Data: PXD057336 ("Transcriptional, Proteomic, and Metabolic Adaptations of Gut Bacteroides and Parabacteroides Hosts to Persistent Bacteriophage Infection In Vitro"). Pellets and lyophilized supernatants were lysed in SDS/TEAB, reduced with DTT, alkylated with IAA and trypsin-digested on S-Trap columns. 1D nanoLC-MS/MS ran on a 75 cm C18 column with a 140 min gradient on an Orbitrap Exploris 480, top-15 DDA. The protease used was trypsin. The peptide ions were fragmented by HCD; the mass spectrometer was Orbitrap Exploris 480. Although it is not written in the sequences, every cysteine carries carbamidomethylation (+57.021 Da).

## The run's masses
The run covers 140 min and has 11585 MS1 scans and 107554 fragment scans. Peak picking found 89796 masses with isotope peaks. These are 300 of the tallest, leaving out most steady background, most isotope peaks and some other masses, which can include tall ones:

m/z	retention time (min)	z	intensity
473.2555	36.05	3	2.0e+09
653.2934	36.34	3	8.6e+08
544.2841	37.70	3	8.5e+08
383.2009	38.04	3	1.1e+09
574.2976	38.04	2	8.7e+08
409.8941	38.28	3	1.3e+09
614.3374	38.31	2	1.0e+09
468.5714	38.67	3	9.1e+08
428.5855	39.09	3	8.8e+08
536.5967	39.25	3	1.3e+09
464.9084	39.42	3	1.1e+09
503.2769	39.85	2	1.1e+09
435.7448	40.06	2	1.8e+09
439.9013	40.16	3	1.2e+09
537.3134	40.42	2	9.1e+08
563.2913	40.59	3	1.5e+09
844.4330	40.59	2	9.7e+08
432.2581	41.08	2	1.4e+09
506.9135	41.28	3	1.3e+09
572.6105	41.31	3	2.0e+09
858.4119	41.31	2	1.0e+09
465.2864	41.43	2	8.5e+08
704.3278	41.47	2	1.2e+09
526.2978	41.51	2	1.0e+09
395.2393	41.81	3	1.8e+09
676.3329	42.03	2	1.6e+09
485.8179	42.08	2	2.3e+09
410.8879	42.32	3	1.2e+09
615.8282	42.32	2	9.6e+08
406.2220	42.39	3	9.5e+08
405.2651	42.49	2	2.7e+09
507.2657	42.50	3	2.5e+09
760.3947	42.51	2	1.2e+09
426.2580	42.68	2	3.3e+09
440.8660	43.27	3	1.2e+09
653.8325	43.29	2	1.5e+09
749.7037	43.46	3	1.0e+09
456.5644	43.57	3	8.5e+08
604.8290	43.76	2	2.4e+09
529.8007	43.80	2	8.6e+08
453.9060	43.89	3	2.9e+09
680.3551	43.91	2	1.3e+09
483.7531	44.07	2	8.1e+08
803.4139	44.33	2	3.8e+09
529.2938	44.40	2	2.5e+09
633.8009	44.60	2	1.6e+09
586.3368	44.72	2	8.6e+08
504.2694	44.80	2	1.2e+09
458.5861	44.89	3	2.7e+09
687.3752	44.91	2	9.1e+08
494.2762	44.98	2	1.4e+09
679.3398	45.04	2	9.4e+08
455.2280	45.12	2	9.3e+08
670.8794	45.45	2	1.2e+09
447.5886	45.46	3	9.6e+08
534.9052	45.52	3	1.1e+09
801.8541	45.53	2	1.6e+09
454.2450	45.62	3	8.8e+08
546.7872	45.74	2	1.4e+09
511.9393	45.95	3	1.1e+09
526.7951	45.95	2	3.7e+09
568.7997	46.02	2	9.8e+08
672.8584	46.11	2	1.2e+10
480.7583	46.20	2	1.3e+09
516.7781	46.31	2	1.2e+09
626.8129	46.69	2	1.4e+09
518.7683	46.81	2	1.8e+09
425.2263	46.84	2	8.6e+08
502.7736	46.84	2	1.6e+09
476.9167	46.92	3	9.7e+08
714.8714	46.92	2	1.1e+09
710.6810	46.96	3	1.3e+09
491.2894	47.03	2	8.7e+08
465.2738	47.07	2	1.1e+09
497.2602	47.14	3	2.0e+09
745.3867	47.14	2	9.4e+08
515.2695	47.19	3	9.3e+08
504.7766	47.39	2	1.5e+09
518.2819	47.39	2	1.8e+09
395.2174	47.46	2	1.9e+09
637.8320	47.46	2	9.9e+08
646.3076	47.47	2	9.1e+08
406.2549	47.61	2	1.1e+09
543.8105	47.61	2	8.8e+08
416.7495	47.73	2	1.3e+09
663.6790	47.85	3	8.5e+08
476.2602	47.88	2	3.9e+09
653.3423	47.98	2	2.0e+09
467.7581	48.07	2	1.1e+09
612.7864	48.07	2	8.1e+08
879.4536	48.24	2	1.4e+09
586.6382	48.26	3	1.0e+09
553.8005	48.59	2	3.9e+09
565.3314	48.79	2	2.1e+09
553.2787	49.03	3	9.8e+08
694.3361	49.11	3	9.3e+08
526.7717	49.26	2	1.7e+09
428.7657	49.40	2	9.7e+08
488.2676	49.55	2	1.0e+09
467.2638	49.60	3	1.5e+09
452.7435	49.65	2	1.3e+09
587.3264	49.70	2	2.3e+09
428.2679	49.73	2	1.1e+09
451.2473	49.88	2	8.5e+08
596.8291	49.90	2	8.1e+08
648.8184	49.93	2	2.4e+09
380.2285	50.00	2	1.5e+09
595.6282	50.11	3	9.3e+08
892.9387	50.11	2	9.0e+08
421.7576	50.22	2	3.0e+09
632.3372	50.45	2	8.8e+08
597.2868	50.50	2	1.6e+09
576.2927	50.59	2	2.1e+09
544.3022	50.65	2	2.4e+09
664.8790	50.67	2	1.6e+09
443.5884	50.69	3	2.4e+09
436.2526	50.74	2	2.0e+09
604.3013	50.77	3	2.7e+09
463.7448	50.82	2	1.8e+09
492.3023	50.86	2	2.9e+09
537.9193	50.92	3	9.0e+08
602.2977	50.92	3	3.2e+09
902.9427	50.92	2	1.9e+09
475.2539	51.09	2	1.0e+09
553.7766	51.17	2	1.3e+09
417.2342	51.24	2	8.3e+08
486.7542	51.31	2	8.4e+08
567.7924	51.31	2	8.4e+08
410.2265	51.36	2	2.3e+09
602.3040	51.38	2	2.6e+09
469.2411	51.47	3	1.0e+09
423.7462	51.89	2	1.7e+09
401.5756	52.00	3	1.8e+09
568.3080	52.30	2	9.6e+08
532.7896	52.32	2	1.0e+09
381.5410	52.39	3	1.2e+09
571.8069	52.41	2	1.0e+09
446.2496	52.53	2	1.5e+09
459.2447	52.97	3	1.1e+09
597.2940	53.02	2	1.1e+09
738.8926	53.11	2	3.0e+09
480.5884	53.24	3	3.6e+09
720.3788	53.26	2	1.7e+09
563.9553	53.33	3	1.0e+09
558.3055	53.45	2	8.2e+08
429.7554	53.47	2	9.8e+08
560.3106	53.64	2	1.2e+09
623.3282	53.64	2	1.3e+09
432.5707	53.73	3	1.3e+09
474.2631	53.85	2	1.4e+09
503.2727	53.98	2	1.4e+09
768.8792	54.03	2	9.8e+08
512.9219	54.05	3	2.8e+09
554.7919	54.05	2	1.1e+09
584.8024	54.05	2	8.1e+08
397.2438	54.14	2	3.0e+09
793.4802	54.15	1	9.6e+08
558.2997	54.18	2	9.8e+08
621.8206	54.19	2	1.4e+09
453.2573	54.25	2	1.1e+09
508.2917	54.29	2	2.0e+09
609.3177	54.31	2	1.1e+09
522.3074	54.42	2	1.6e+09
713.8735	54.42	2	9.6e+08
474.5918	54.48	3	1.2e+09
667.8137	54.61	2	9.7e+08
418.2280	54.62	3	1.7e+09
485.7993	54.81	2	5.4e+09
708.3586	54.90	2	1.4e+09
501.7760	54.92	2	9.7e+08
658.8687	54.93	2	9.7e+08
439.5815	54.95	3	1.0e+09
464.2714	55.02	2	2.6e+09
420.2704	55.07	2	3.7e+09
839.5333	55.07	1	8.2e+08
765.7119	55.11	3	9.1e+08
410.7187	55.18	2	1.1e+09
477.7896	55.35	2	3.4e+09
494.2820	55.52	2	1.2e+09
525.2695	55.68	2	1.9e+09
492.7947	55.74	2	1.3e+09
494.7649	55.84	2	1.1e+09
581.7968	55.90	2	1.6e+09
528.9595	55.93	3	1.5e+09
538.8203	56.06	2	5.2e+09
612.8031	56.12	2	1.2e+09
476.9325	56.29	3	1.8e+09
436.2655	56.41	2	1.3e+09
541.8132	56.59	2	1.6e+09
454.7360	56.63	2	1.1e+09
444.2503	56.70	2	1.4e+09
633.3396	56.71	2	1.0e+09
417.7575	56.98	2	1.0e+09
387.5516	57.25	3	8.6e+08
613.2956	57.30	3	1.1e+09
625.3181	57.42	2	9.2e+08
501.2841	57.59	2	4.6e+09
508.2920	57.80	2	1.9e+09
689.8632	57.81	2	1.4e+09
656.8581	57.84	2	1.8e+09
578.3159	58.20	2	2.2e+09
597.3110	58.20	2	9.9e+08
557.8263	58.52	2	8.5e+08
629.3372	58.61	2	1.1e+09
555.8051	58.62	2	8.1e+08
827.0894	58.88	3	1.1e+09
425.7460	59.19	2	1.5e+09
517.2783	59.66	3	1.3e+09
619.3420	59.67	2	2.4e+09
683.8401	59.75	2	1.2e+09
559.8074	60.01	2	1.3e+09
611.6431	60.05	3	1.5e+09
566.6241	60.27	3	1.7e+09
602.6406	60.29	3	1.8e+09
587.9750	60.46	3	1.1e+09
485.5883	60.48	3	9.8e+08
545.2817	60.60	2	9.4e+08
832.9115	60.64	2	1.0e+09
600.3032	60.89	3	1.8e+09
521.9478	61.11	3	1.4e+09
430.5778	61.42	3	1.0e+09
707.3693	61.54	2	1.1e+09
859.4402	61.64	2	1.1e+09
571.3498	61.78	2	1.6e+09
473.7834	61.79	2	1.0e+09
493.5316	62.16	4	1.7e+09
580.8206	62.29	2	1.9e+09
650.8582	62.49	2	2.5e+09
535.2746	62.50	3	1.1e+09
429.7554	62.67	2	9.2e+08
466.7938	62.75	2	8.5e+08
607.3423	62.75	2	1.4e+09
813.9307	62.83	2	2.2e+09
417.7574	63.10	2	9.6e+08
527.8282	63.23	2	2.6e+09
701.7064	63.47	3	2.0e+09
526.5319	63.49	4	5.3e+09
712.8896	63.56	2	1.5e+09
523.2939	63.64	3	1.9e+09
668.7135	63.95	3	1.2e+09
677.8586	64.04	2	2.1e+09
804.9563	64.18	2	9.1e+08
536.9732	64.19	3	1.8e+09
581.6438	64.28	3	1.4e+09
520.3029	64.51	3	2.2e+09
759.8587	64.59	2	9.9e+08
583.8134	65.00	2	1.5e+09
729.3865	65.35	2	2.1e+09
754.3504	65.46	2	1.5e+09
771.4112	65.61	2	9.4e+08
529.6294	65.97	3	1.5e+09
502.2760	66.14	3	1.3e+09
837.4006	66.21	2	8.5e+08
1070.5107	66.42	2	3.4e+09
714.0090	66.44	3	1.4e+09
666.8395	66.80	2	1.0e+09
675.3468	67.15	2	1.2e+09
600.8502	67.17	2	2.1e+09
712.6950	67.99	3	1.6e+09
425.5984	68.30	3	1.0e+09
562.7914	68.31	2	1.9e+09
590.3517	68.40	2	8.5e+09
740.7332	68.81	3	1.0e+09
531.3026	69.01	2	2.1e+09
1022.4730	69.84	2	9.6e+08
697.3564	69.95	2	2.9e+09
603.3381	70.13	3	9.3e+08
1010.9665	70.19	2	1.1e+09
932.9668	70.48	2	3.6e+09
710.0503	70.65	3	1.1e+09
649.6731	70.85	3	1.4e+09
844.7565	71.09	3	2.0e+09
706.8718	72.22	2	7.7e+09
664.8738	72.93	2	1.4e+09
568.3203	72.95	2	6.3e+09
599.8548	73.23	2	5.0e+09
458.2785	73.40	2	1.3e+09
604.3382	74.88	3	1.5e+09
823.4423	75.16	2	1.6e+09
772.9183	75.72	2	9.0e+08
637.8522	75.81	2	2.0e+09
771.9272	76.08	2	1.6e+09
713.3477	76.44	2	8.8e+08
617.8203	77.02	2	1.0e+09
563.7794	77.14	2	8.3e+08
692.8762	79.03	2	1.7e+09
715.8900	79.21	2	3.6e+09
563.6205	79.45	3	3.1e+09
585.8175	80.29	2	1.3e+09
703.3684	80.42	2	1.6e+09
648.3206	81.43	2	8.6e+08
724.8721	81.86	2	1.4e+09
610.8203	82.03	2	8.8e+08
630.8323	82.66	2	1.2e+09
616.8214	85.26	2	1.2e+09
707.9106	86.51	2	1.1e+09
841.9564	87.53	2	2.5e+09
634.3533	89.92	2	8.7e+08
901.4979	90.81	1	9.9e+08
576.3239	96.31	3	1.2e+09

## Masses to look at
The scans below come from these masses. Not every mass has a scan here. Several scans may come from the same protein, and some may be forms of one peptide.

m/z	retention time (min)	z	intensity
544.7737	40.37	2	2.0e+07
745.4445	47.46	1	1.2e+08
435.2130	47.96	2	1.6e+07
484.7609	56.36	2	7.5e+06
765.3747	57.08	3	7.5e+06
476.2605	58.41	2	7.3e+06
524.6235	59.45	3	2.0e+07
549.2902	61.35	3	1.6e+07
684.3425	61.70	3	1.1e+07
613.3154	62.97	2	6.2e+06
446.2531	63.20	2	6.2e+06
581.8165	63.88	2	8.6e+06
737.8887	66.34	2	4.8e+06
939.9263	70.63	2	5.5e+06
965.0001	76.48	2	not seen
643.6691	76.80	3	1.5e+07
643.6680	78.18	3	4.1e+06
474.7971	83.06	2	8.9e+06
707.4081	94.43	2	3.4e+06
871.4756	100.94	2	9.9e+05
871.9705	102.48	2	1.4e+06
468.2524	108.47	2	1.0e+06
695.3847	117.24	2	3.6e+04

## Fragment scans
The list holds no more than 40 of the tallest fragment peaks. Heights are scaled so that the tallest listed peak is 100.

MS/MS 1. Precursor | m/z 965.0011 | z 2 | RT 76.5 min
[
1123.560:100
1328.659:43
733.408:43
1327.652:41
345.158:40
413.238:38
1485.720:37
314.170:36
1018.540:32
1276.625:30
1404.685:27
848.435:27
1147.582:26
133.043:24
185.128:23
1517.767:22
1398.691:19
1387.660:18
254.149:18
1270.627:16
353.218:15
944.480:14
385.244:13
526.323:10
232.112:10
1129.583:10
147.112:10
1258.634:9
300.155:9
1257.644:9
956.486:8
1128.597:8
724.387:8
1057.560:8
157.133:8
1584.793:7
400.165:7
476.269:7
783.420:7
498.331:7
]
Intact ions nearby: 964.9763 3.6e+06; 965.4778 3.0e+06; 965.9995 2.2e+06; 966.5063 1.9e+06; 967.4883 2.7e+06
Proposed peptide: LTSGEIAEALGLTHSNTSK (prob. 90%)
Marked peaks: 1328.659 is y13 | 848.435 is b17^2+ | 944.480 is y9 | 147.112 is y1 | 1257.644 is y12 | 956.486 is p-NH3^2+ | 1128.597 is y11 | 1057.560 is y10
Probably co-isolated: LAEVIQEEGIDPTSTSLK (2+), giving 185.128 is b2 | 314.170 is b3 | 413.238 is b4 | 526.323 is b5 | 733.408 is y7 | 783.420 is b7 | 1018.540 is y10 | 1147.582 is y11 | 1276.625 is y12 | 1404.685 is y13 | 1517.767 is y14

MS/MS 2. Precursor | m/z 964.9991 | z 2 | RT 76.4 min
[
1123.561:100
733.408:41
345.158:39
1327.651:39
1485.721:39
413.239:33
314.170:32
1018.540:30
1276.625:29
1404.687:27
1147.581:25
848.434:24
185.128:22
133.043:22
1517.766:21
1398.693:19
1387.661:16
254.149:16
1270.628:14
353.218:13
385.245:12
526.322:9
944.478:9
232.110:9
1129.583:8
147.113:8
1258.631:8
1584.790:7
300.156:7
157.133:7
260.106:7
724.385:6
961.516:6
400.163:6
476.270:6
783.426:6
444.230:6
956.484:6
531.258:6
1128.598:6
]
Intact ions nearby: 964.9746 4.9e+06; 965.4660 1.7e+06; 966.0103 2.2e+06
Same precursor as scan 1 and at about the same time. Shared peaks include scan 1's b17^2+, y1, y9 and y11.
Proposed peptide: LTSGEIAEALGLTHSNTSK (prob. 60%)
Marked peaks: 848.434 is b17^2+ | 944.478 is y9 | 147.113 is y1 | 956.484 is p-NH3^2+ | 1128.598 is y11
Probably co-isolated: IACVSAGFPSSQTFTEVK (2+), giving 185.128 is b2 | 345.158 is b3 | 444.230 is b4 | 476.270 is y4 | 531.258 is b5 | 724.385 is y6 | 1123.561 is y10 | 1270.628 is y11 | 1327.651 is y12 | 1398.693 is y13 | 1485.721 is y14 | 1584.790 is y15

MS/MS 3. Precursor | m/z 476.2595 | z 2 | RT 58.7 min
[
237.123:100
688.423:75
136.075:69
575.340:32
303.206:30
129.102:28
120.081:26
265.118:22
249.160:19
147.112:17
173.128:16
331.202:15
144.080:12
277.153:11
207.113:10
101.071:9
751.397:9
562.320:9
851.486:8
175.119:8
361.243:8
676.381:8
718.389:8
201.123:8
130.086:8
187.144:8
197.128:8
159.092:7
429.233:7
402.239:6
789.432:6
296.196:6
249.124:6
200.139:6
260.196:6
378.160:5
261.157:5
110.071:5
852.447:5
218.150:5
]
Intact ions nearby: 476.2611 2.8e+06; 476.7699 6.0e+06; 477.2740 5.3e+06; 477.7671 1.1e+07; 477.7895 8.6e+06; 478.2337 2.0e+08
Proposed peptide: TVDYIVNK (prob. 55%); VTDFTQIK (prob. 5%); VTDQTFIK (prob. 5%)
More than one peptide fits the precursor and some of the fragments.
Marked peaks, taking the likeliest candidate: 136.075 is imm Y | 129.102 is y1-H2O | 147.112 is y1 | 173.128 is a2 | 751.397 is y6 | 201.123 is b2 | 130.086 is y1-NH3 | 261.157 is y2

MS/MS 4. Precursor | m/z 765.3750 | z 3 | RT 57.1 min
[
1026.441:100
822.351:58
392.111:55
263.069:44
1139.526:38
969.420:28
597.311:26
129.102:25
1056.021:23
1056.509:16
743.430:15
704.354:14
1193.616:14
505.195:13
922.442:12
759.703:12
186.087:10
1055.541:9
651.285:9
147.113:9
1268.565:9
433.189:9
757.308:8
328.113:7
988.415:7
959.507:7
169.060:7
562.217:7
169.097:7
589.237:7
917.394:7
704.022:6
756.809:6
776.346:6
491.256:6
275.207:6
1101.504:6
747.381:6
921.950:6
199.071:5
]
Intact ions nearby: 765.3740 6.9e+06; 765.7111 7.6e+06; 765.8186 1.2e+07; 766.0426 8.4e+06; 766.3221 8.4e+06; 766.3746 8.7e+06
Proposed peptide: M[+15.9949]DTDDIIPEYRFEHQLKK (prob. 60%)
Marked peaks: 263.069 is b2 | 129.102 is y1-H2O | 759.703 is p-NH3^3+ | 147.113 is y1 | 917.394 is b8 | 275.207 is y2 | 199.071 is b2-CH4SO
Probably co-isolated: M[+15.9949]DELGFGNCTNTR (2+), giving 392.111 is b3 | 491.256 is y4 | 505.195 is b4 | 562.217 is b5 | 651.285 is y5 | 822.351 is y7 | 969.420 is y8 | 1026.441 is y9 | 1139.526 is y10 | 1268.565 is y11

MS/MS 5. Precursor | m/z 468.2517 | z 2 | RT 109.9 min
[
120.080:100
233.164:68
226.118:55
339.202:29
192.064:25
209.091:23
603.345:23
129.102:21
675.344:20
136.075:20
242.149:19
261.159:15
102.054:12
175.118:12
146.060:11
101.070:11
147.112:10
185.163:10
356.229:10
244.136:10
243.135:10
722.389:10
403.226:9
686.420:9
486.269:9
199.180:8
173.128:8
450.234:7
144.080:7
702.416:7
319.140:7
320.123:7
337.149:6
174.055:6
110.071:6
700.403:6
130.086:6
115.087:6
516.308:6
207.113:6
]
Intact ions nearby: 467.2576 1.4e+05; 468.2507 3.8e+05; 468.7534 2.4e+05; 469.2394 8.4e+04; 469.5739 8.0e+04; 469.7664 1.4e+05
Proposed peptide: IFTNAQNK (prob. 50%)
Marked peaks: 120.080 is imm F | 233.164 is a2 | 129.102 is y1-H2O | 675.344 is b6 | 261.159 is b2 | 101.070 is imm Q | 147.112 is y1 | 130.086 is y1-NH3

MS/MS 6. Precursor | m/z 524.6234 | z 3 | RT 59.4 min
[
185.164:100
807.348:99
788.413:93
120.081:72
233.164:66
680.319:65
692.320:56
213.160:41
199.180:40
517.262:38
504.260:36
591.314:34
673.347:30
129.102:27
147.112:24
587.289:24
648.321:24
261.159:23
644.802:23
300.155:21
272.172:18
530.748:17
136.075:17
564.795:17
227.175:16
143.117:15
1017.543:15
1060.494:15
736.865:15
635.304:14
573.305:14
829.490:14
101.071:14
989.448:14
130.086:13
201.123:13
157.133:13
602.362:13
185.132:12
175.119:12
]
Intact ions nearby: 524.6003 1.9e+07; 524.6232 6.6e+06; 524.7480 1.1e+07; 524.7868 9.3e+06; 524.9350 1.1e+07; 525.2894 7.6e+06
Proposed peptide: ILAEQGMNIDAIKR (prob. 90%)
Marked peaks: 199.180 is a2 | 673.347 is y12^2+ | 564.795 is y10-NH3^2+ | 227.175 is b2 | 1017.543 is y9 | 573.305 is y10^2+ | 829.490 is y7 | 101.071 is imm Q | 602.362 is y5 | 175.119 is y1

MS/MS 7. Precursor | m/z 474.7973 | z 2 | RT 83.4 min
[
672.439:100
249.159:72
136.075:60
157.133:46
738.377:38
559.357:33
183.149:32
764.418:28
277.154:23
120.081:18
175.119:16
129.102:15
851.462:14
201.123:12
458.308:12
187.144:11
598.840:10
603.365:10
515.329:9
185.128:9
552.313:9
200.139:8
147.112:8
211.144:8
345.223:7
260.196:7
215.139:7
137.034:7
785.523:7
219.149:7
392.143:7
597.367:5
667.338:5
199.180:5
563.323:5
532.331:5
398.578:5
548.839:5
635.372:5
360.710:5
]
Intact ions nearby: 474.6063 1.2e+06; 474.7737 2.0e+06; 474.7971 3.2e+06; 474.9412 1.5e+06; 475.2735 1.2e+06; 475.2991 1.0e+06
Proposed peptide: YLLTGIIR (prob. 75%); YILTLLGR (prob. 15%)
More than one peptide fits the precursor and some of the fragments.
Marked peaks, taking the likeliest candidate: 672.439 is y6 | 249.159 is a2 | 136.075 is imm Y | 559.357 is y5 | 277.154 is b2 | 175.119 is y1 | 458.308 is y4 | 187.144 is LT-CO internal | 215.139 is LT internal | 785.523 is y7

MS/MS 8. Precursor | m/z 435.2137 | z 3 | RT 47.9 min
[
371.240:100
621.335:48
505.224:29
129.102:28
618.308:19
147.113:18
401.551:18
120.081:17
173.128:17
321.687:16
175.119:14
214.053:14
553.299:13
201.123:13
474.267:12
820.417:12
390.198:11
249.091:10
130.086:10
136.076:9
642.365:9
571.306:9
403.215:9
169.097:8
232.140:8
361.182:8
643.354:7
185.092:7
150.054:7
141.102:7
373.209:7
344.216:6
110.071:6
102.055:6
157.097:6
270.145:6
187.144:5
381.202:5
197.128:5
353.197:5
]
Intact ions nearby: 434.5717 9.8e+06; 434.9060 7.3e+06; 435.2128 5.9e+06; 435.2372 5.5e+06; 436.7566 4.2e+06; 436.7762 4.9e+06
Proposed peptide: none found

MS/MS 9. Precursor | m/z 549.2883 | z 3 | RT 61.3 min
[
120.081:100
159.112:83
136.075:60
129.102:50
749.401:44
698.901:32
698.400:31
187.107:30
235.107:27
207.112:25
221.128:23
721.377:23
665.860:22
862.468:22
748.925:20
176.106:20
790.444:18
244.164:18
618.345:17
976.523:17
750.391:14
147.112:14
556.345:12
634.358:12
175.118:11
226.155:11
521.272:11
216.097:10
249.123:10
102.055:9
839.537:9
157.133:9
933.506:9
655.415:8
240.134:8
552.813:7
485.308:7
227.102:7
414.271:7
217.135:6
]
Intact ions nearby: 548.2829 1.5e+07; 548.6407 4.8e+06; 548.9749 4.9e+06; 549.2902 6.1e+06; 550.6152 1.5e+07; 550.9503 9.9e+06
Proposed peptide: SVEPEKWGVIYNPK (prob. 99%)
Marked peaks: 159.112 is a2 | 136.075 is imm Y | 129.102 is y1-H2O | 187.107 is b2 | 721.377 is y12-H2O^2+ | 665.860 is y11^2+ | 790.444 is y7 | 244.164 is y2 | 976.523 is y8 | 147.112 is y1 | 634.358 is y5 | 226.155 is y2-H2O | 521.272 is y4 | 102.055 is imm E | 552.813 is y9^2+
Probably co-isolated: FTGNEAGKALVAAGPKL (3+), giving 249.123 is b2 | 414.271 is y4 | 485.308 is y5 | 556.345 is y6 | 655.415 is y7 | 839.537 is y9

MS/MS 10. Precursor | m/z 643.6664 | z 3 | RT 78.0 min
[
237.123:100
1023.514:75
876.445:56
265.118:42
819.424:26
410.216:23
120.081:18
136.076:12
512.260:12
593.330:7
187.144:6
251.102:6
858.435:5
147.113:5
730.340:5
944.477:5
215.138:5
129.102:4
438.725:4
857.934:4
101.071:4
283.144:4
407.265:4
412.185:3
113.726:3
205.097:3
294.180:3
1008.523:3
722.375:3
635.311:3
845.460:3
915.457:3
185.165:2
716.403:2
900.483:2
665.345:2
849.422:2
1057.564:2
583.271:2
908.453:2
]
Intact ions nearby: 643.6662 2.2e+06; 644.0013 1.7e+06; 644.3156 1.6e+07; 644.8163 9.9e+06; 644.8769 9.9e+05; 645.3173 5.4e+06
The same neutral mass as scan 1, in a different charge state, but 2 min later. Recurring here: that scan's y1, y9 and y10.
Proposed peptide: LTSGEIAEALGLTHSNTSK (prob. 90%)
Marked peaks: 187.144 is a2 | 858.435 is y17^2+ isotope | 147.113 is y1 | 944.477 is y9 | 215.138 is b2 | 129.102 is y1-H2O | 857.934 is y17^2+ | 849.422 is y17-NH3^2+ | 1057.564 is y10 | 908.453 is y18^2+
Probably co-isolated: TYFGPEGELFK (2+), giving 265.118 is b2 | 294.180 is y2 | 407.265 is y3 | 412.185 is b3 | 593.330 is y5 | 722.375 is y6 | 819.424 is y7 | 876.445 is y8 | 1023.514 is y9

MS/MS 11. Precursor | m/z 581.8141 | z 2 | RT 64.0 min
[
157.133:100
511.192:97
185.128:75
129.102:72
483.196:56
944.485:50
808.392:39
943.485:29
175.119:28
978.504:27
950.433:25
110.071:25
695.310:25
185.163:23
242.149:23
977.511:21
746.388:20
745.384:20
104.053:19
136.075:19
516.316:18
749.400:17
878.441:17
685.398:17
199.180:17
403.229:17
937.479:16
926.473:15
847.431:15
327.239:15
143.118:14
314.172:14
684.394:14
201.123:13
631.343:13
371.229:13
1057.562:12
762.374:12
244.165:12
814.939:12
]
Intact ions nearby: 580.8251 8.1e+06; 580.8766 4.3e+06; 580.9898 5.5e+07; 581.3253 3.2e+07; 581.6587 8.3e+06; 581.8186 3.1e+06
Proposed peptide: LAGILANN[+0.9840]GYR (prob. 80%); LAGILAN[+0.9840]NGYR (prob. 15%)
These differ only in where the modification sits.
Marked peaks, taking the likeliest candidate: 157.133 is a2 | 185.128 is b2 | 808.392 is y7 | 175.119 is y1 | 978.504 is y9 | 695.310 is y6 | 242.149 is b3 | 136.075 is imm Y

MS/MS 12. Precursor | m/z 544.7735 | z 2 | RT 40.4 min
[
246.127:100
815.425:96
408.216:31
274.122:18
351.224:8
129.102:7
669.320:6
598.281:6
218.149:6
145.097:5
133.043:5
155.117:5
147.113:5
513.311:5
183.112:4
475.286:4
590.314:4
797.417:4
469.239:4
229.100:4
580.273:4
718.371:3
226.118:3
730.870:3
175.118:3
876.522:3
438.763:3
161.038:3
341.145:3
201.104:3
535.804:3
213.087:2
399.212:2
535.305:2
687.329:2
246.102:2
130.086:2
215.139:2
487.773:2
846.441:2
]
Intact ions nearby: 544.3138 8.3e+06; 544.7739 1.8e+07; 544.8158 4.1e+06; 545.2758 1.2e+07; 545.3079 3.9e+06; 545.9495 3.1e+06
Proposed peptide: no confident match

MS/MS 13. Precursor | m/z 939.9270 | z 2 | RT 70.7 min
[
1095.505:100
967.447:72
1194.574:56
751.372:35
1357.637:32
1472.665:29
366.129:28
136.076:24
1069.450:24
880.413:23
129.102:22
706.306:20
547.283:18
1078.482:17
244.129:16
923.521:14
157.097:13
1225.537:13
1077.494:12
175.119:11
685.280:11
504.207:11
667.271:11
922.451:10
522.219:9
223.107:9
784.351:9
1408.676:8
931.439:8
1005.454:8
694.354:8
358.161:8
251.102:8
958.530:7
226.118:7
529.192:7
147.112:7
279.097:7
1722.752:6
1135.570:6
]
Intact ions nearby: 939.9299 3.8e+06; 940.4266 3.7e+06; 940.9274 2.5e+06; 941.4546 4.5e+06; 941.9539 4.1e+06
Proposed peptide: GVSYDYVQSEGFGSVER (prob. 99%)
Marked peaks: 1095.505 is y10 | 967.447 is y9 | 1194.574 is y11 | 751.372 is y7 | 1357.637 is y12 | 1472.665 is y13 | 366.129 is SYD internal | 136.076 is imm Y | 880.413 is y8 | 129.102 is a2 | 547.283 is y5 | 1078.482 is y10-NH3 | 244.129 is b3 | 157.097 is b2 | 1077.494 is y10-H2O | 175.119 is y1 | 685.280 is b6 | 504.207 is b5-H2O | 667.271 is b6-H2O | 522.219 is b5 | 223.107 is SY-CO internal | 784.351 is b7 | 694.354 is y6 | 251.102 is SY internal | 226.118 is b3-H2O | 529.192 is SYDY internal | 279.097 is YD internal | 1722.752 is y15

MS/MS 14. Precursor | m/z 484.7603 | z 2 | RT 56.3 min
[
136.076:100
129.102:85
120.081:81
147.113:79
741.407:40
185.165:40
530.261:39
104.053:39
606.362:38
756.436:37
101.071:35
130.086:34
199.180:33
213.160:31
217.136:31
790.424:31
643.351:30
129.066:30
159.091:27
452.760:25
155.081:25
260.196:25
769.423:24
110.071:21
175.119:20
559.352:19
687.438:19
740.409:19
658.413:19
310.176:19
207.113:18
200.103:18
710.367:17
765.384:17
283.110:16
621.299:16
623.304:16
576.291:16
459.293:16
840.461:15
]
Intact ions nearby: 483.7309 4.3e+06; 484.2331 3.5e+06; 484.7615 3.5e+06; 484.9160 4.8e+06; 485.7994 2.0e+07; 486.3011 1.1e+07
Proposed peptide: GAAYFAQLK (prob. 90%)
Marked peaks: 136.076 is imm Y | 129.102 is y1-H2O | 120.081 is imm F | 147.113 is y1 | 606.362 is y5 | 101.071 is a2 | 130.086 is y1-NH3 | 129.066 is b2 | 260.196 is y2 | 769.423 is y6 | 200.103 is b3 | 459.293 is y4 | 840.461 is y7

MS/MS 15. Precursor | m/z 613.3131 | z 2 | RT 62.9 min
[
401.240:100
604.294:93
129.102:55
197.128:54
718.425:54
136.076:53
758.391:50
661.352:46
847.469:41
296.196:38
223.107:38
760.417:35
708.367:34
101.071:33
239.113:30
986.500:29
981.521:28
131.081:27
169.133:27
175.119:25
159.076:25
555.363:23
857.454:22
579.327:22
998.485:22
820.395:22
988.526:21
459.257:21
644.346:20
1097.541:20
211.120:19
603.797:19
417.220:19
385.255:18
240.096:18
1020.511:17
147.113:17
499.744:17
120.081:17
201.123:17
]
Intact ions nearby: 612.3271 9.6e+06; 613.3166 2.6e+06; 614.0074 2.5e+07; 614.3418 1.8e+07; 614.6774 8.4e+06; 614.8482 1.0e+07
Proposed peptide: GASYEYAVLPR (prob. 99%)
Marked peaks: 718.425 is y6 | 136.076 is imm Y | 847.469 is y7 | 101.071 is a2 | 175.119 is y1 | 555.363 is y5 | 385.255 is y3
Probably co-isolated: LKDTPTPVEVVTANDIK (3+), giving 147.113 is y1 | 661.352 is y6 | 760.417 is y7 | 981.521 is b9 | 988.526 is y9

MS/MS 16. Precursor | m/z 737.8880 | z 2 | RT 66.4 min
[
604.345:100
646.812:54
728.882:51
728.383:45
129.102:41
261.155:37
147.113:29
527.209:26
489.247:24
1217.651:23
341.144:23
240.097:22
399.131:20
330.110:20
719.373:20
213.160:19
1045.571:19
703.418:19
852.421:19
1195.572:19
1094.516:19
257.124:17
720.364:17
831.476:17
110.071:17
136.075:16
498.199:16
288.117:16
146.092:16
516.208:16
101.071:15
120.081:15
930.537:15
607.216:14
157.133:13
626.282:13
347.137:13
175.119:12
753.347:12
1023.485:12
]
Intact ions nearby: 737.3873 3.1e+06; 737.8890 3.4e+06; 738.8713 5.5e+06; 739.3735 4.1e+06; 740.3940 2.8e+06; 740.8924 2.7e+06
Proposed peptide: QQTADVQVPFVNK via the M+1 peak (prob. 99%)
Marked peaks: 604.345 is y5 | 728.882 is p-H2O^2+ isotope | 728.383 is p-H2O^2+ | 129.102 is y1-H2O | 261.155 is y2 | 147.113 is y1 | 527.209 is b5-NH3 | 1217.651 is y11 | 341.144 is b3-NH3 | 240.097 is b2-NH3 | 1045.571 is y9 | 703.418 is y6 | 852.421 is b8-H2O | 257.124 is b2 | 831.476 is y7 | 288.117 is TAD internal | 101.071 is a1 | 120.081 is imm F | 930.537 is y8 | 626.282 is b6-NH3 | 753.347 is b7-H2O

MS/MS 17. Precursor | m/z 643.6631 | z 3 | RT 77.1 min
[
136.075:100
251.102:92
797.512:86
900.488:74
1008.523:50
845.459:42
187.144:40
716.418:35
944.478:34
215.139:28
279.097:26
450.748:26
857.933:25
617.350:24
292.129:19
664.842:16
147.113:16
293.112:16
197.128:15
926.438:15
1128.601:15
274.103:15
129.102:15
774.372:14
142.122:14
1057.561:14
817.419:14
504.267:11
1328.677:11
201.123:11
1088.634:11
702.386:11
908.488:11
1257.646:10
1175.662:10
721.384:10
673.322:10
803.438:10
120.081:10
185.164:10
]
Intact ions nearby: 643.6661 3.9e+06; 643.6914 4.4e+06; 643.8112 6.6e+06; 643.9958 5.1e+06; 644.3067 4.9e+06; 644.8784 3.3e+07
The same precursor as scan 10. Recurring here: scan 10's b2, y1, y9, y10 and y17^2+.
Proposed peptide: LTSGEIAEALGLTHSNTSK (prob. 90%)
Marked peaks: 187.144 is a2 | 944.478 is y9 | 215.139 is b2 | 857.933 is y17^2+ | 664.842 is y13^2+ | 147.113 is y1 | 197.128 is b2-H2O | 1128.601 is y11 | 274.103 is SGE internal | 129.102 is y1-H2O | 774.372 is y7 | 1057.561 is y10 | 1328.677 is y13 | 1257.646 is y12 | 721.384 is y14^2+ | 673.322 is y6
Probably co-isolated: DYYEVLEVEK (2+), giving 279.097 is b2 | 504.267 is y4 | 617.350 is y5 | 716.418 is y6 | 845.459 is y7 | 1008.523 is y8

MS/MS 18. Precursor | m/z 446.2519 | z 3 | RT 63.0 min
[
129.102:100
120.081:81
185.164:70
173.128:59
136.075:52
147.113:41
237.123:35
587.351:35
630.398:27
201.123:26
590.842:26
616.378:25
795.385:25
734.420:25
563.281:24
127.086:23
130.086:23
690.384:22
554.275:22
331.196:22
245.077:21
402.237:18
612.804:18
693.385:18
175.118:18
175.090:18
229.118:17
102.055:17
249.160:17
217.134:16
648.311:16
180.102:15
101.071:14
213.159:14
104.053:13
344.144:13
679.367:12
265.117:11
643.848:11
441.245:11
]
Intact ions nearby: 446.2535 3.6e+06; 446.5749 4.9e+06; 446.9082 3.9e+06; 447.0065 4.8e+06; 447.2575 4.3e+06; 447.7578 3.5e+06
Proposed peptide: none found

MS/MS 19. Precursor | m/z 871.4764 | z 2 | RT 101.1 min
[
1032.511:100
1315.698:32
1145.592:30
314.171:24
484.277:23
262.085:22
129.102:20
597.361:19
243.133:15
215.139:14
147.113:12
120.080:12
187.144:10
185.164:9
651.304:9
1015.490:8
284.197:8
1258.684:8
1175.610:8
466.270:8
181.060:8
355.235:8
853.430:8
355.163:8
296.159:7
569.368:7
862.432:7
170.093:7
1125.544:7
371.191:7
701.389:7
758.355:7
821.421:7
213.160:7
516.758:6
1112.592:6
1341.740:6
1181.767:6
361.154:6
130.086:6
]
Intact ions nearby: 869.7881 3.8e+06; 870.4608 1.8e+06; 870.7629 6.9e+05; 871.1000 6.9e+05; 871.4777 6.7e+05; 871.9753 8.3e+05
Proposed peptide: EIAIGIIPNGIGNDFAK (prob. 99%)
Marked peaks: 1032.511 is y10 | 1315.698 is y13 | 1145.592 is y11 | 314.171 is b3 | 484.277 is b5 | 129.102 is y1-H2O | 597.361 is b6 | 243.133 is b2 | 215.139 is a2 | 147.113 is y1 | 120.080 is imm F | 651.304 is y6 | 1015.490 is y10-NH3 | 284.197 is IGI internal | 1258.684 is y12 | 466.270 is b5-H2O | 355.235 is IAIG internal | 296.159 is b3-H2O | 569.368 is a6 | 821.421 is y8 | 516.758 is y10^2+ | 130.086 is y1-NH3

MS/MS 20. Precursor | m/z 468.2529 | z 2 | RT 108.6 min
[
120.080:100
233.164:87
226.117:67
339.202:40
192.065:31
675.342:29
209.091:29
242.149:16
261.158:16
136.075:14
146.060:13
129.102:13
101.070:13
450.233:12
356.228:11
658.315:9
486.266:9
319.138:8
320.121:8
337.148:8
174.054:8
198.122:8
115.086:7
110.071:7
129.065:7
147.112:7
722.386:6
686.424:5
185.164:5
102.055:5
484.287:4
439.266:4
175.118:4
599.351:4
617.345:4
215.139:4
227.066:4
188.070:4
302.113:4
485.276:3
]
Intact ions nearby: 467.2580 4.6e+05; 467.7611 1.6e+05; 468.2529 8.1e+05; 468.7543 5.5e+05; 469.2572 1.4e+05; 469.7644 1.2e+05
Proposed peptide: IFTNAQNK (prob. 35%)
Marked peaks: 120.080 is imm F | 233.164 is a2 | 675.342 is b6 | 261.158 is b2 | 129.102 is y1-H2O | 101.070 is imm Q | 658.315 is b6-NH3 | 147.112 is y1

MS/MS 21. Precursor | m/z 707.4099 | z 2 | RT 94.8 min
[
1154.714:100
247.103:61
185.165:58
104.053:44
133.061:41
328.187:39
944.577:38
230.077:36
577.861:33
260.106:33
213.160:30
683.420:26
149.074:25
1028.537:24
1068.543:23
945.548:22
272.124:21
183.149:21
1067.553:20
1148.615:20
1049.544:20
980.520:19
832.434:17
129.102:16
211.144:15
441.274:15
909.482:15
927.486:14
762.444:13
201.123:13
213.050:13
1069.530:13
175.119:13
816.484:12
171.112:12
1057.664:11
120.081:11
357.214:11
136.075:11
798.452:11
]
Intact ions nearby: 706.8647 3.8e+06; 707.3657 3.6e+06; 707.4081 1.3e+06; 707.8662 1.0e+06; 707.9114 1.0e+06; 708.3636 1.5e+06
Proposed peptide: MQPLSTELILIR (prob. 90%)
Marked peaks: 1154.714 is y10 | 104.053 is imm M | 944.577 is y8 | 577.861 is y10^2+ | 260.106 is b2 | 175.119 is y1 | 1057.664 is y9
Probably co-isolated: VLDLIAHM[+15.9949]ASVNN (2+), giving 133.061 is y1 | 213.160 is b2 | 247.103 is y2 | 328.187 is b3 | 441.274 is b4 | 909.482 is b8 | 980.520 is b9 | 1067.553 is b10

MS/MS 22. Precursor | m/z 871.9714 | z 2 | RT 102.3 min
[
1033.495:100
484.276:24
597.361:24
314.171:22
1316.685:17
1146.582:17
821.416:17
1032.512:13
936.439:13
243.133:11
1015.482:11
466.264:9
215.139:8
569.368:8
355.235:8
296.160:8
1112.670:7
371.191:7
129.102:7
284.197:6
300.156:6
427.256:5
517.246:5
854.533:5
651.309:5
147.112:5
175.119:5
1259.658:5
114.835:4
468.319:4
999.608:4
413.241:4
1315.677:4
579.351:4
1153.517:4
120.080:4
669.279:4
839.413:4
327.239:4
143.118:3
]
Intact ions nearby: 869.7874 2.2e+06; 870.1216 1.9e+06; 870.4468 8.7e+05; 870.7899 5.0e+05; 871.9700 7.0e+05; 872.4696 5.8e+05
Compared with scan 19, this peptide measures about 0.99 Da heavier. Recurring here: scan 19's b2, b3, b5, b6, y1, y6 and y8. Moved by the same mass, divided by the ion's charge: scan 19's y10 to 1033.495, y10^2+ to 517.246, y11 to 1146.582, y12 to 1259.658, y13 to 1316.685.
Proposed peptide: EIAIGIIPN[+0.9840]GIGNDFAK (prob. 99%)
Marked peaks: 1033.495 is y10 | 484.276 is b5 | 597.361 is b6 | 314.171 is b3 | 1316.685 is y13 | 1146.582 is y11 | 821.416 is y8 | 936.439 is y9 | 243.133 is b2 | 1015.482 is y10-H2O | 466.264 is b5-H2O | 215.139 is a2 | 569.368 is a6 | 355.235 is IAIG internal | 296.160 is b3-H2O | 129.102 is y1-H2O | 284.197 is IGI internal | 427.256 is b4 | 517.246 is y10^2+ | 651.309 is y6 | 147.112 is y1 | 1259.658 is y12 | 579.351 is b6-H2O | 120.080 is imm F

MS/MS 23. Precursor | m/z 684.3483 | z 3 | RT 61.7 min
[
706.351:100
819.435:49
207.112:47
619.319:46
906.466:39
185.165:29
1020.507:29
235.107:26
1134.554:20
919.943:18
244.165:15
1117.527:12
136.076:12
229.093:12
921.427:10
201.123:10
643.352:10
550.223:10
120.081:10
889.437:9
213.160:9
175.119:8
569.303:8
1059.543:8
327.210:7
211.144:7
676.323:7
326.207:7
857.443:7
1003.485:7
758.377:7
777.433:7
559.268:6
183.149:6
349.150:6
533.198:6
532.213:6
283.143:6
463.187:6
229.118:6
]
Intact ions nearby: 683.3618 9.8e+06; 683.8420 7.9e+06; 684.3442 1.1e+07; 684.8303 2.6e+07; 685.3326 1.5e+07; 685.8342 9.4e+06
Proposed peptide: LVSYTETPDKNAPDYLPK (prob. 60%)
Marked peaks: 185.165 is a2 | 1134.554 is b10 | 919.943 is y16^2+ | 244.165 is y2 | 1117.527 is b10-NH3 | 136.076 is imm Y | 213.160 is b2 | 559.268 is b10-NH3^2+

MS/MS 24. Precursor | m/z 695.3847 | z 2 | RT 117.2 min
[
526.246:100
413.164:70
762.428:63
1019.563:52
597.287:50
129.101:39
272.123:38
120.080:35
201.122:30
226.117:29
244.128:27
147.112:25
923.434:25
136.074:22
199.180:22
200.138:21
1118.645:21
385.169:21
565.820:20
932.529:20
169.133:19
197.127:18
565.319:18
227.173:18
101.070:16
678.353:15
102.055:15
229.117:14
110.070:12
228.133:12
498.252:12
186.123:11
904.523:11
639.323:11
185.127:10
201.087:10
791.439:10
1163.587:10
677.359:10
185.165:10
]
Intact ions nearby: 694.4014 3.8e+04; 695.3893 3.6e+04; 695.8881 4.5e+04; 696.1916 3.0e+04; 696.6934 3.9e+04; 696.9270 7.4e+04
Proposed peptide: DGVVSGLPIFMVR (prob. 75%)
Marked peaks: 762.428 is y6 | 1019.563 is y9 | 272.123 is b3 | 120.080 is imm F | 244.128 is a3 | 1118.645 is y10 | 932.529 is y8

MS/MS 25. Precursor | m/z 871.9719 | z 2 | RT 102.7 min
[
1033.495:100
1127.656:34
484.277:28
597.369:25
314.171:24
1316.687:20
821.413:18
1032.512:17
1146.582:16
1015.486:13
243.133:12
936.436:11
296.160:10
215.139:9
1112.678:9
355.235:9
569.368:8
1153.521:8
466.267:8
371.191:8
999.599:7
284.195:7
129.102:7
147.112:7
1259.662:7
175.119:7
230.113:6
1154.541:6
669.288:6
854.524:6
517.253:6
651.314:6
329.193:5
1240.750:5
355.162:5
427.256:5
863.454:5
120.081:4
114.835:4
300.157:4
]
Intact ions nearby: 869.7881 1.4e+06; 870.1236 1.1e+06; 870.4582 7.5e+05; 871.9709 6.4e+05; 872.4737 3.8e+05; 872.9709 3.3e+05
The same precursor as scan 22 and at about the same time. The peaks in common include scan 22's y6, y8, y9, y10, y10^2+, y11, y12 and y13.
Proposed peptide: EIAIGIIPN[+0.9840]GIGNDFAK (prob. 99%)
Marked peaks: 1033.495 is y10 | 484.277 is b5 | 597.369 is b6 | 314.171 is b3 | 1316.687 is y13 | 821.413 is y8 | 1146.582 is y11 | 1015.486 is y10-H2O | 243.133 is b2 | 936.436 is y9 | 296.160 is b3-H2O | 215.139 is a2 | 355.235 is IAIG internal | 569.368 is a6 | 466.267 is b5-H2O | 284.195 is IGI internal | 129.102 is y1-H2O | 147.112 is y1 | 1259.662 is y12 | 517.253 is y10^2+ | 651.314 is y6 | 427.256 is b4 | 863.454 is p-NH3^2+ | 120.081 is imm F

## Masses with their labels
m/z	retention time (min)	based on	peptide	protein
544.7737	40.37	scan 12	unassigned	-
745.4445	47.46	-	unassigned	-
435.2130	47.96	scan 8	unassigned	-
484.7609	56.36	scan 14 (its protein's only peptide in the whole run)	GAAYFAQLK	IS21 family transposase (A0A4V1YSR6) (rests on one peptide)
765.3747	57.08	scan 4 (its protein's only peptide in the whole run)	M[+15.9949]DTDDIIPEYRFEHQLKK (uncertain)	Glycosyltransferase (A0A415LYZ2), if the peptide is right (rests on one peptide)
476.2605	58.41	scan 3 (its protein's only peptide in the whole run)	TVDYIVNK (uncertain)	Phenylacetate--CoA ligase family protein (A0A921IA84), if the peptide is right (rests on one peptide)
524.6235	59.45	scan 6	ILAEQGMNIDAIKR	Phosphoserine phosphatase (A0A139KMX9)
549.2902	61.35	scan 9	SVEPEKWGVIYNPK	Lipid kinase, YegS/Rv2252/BmrU family (A0A139LBN5)
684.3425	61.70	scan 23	LVSYTETPDKNAPDYLPK (uncertain)	Chondroitinase (A0A414LEH2), if the peptide is right
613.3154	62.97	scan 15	GASYEYAVLPR	Chondroitinase (A0A414LEH2)
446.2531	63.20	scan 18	unassigned	-
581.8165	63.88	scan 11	LAGILANN[+0.9840]GYR (site uncertain)	Lipid kinase, YegS/Rv2252/BmrU family (A0A139LBN5)
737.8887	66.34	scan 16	QQTADVQVPFVNK via the M+1 peak	Chondroitinase (A0A414LEH2)
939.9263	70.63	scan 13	GVSYDYVQSEGFGSVER	Lipid kinase, YegS/Rv2252/BmrU family (A0A139LBN5)
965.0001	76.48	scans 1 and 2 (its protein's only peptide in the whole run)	LTSGEIAEALGLTHSNTSK	Transcriptional regulator (A0A412XU46) (rests on one peptide)
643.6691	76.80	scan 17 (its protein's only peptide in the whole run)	LTSGEIAEALGLTHSNTSK	Transcriptional regulator (A0A412XU46) (rests on one peptide)
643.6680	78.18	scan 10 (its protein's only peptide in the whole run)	LTSGEIAEALGLTHSNTSK	Transcriptional regulator (A0A412XU46) (rests on one peptide)
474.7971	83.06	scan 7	YLLTGIIR (uncertain)	-
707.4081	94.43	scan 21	MQPLSTELILIR	Phosphoserine phosphatase (A0A139KMX9)
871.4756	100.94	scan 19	EIAIGIIPNGIGNDFAK	Lipid kinase, YegS/Rv2252/BmrU family (A0A139LBN5)
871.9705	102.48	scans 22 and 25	EIAIGIIPN[+0.9840]GIGNDFAK	Lipid kinase, YegS/Rv2252/BmrU family (A0A139LBN5)
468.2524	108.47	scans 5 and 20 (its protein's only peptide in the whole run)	IFTNAQNK (only a guess)	site-specific DNA-methyltransferase (adenine-specific) (A0A5C6K9L7), if the peptide is right (rests on one peptide)
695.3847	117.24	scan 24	DGVVSGLPIFMVR (uncertain)	Chondroitinase (A0A414LEH2), if the peptide is right

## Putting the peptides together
- Scans 6 and 21: 2 peptides of Phosphoserine phosphatase (HMPREF2531_05333, A0A139KMX9, Bacteroides intestinalis). These scans cover residues 27-38 and 147-160 of its 435 residues.
- Scans 9, 11, 13, 19, 22 and 25: 4 peptides of Lipid kinase, YegS/Rv2252/BmrU family (HMPREF2531_02723, A0A139LBN5, Bacteroides intestinalis). These scans cover residues 2-15, 36-63 and 91-107 of its 308 residues.
- Scans 15 and 16: 2 peptides of Chondroitinase (DW712_07640, A0A414LEH2, Bacteroides intestinalis). These scans cover residues 185-197 and 858-868 of its 1028 residues. Scans 23 and 24 may belong here too.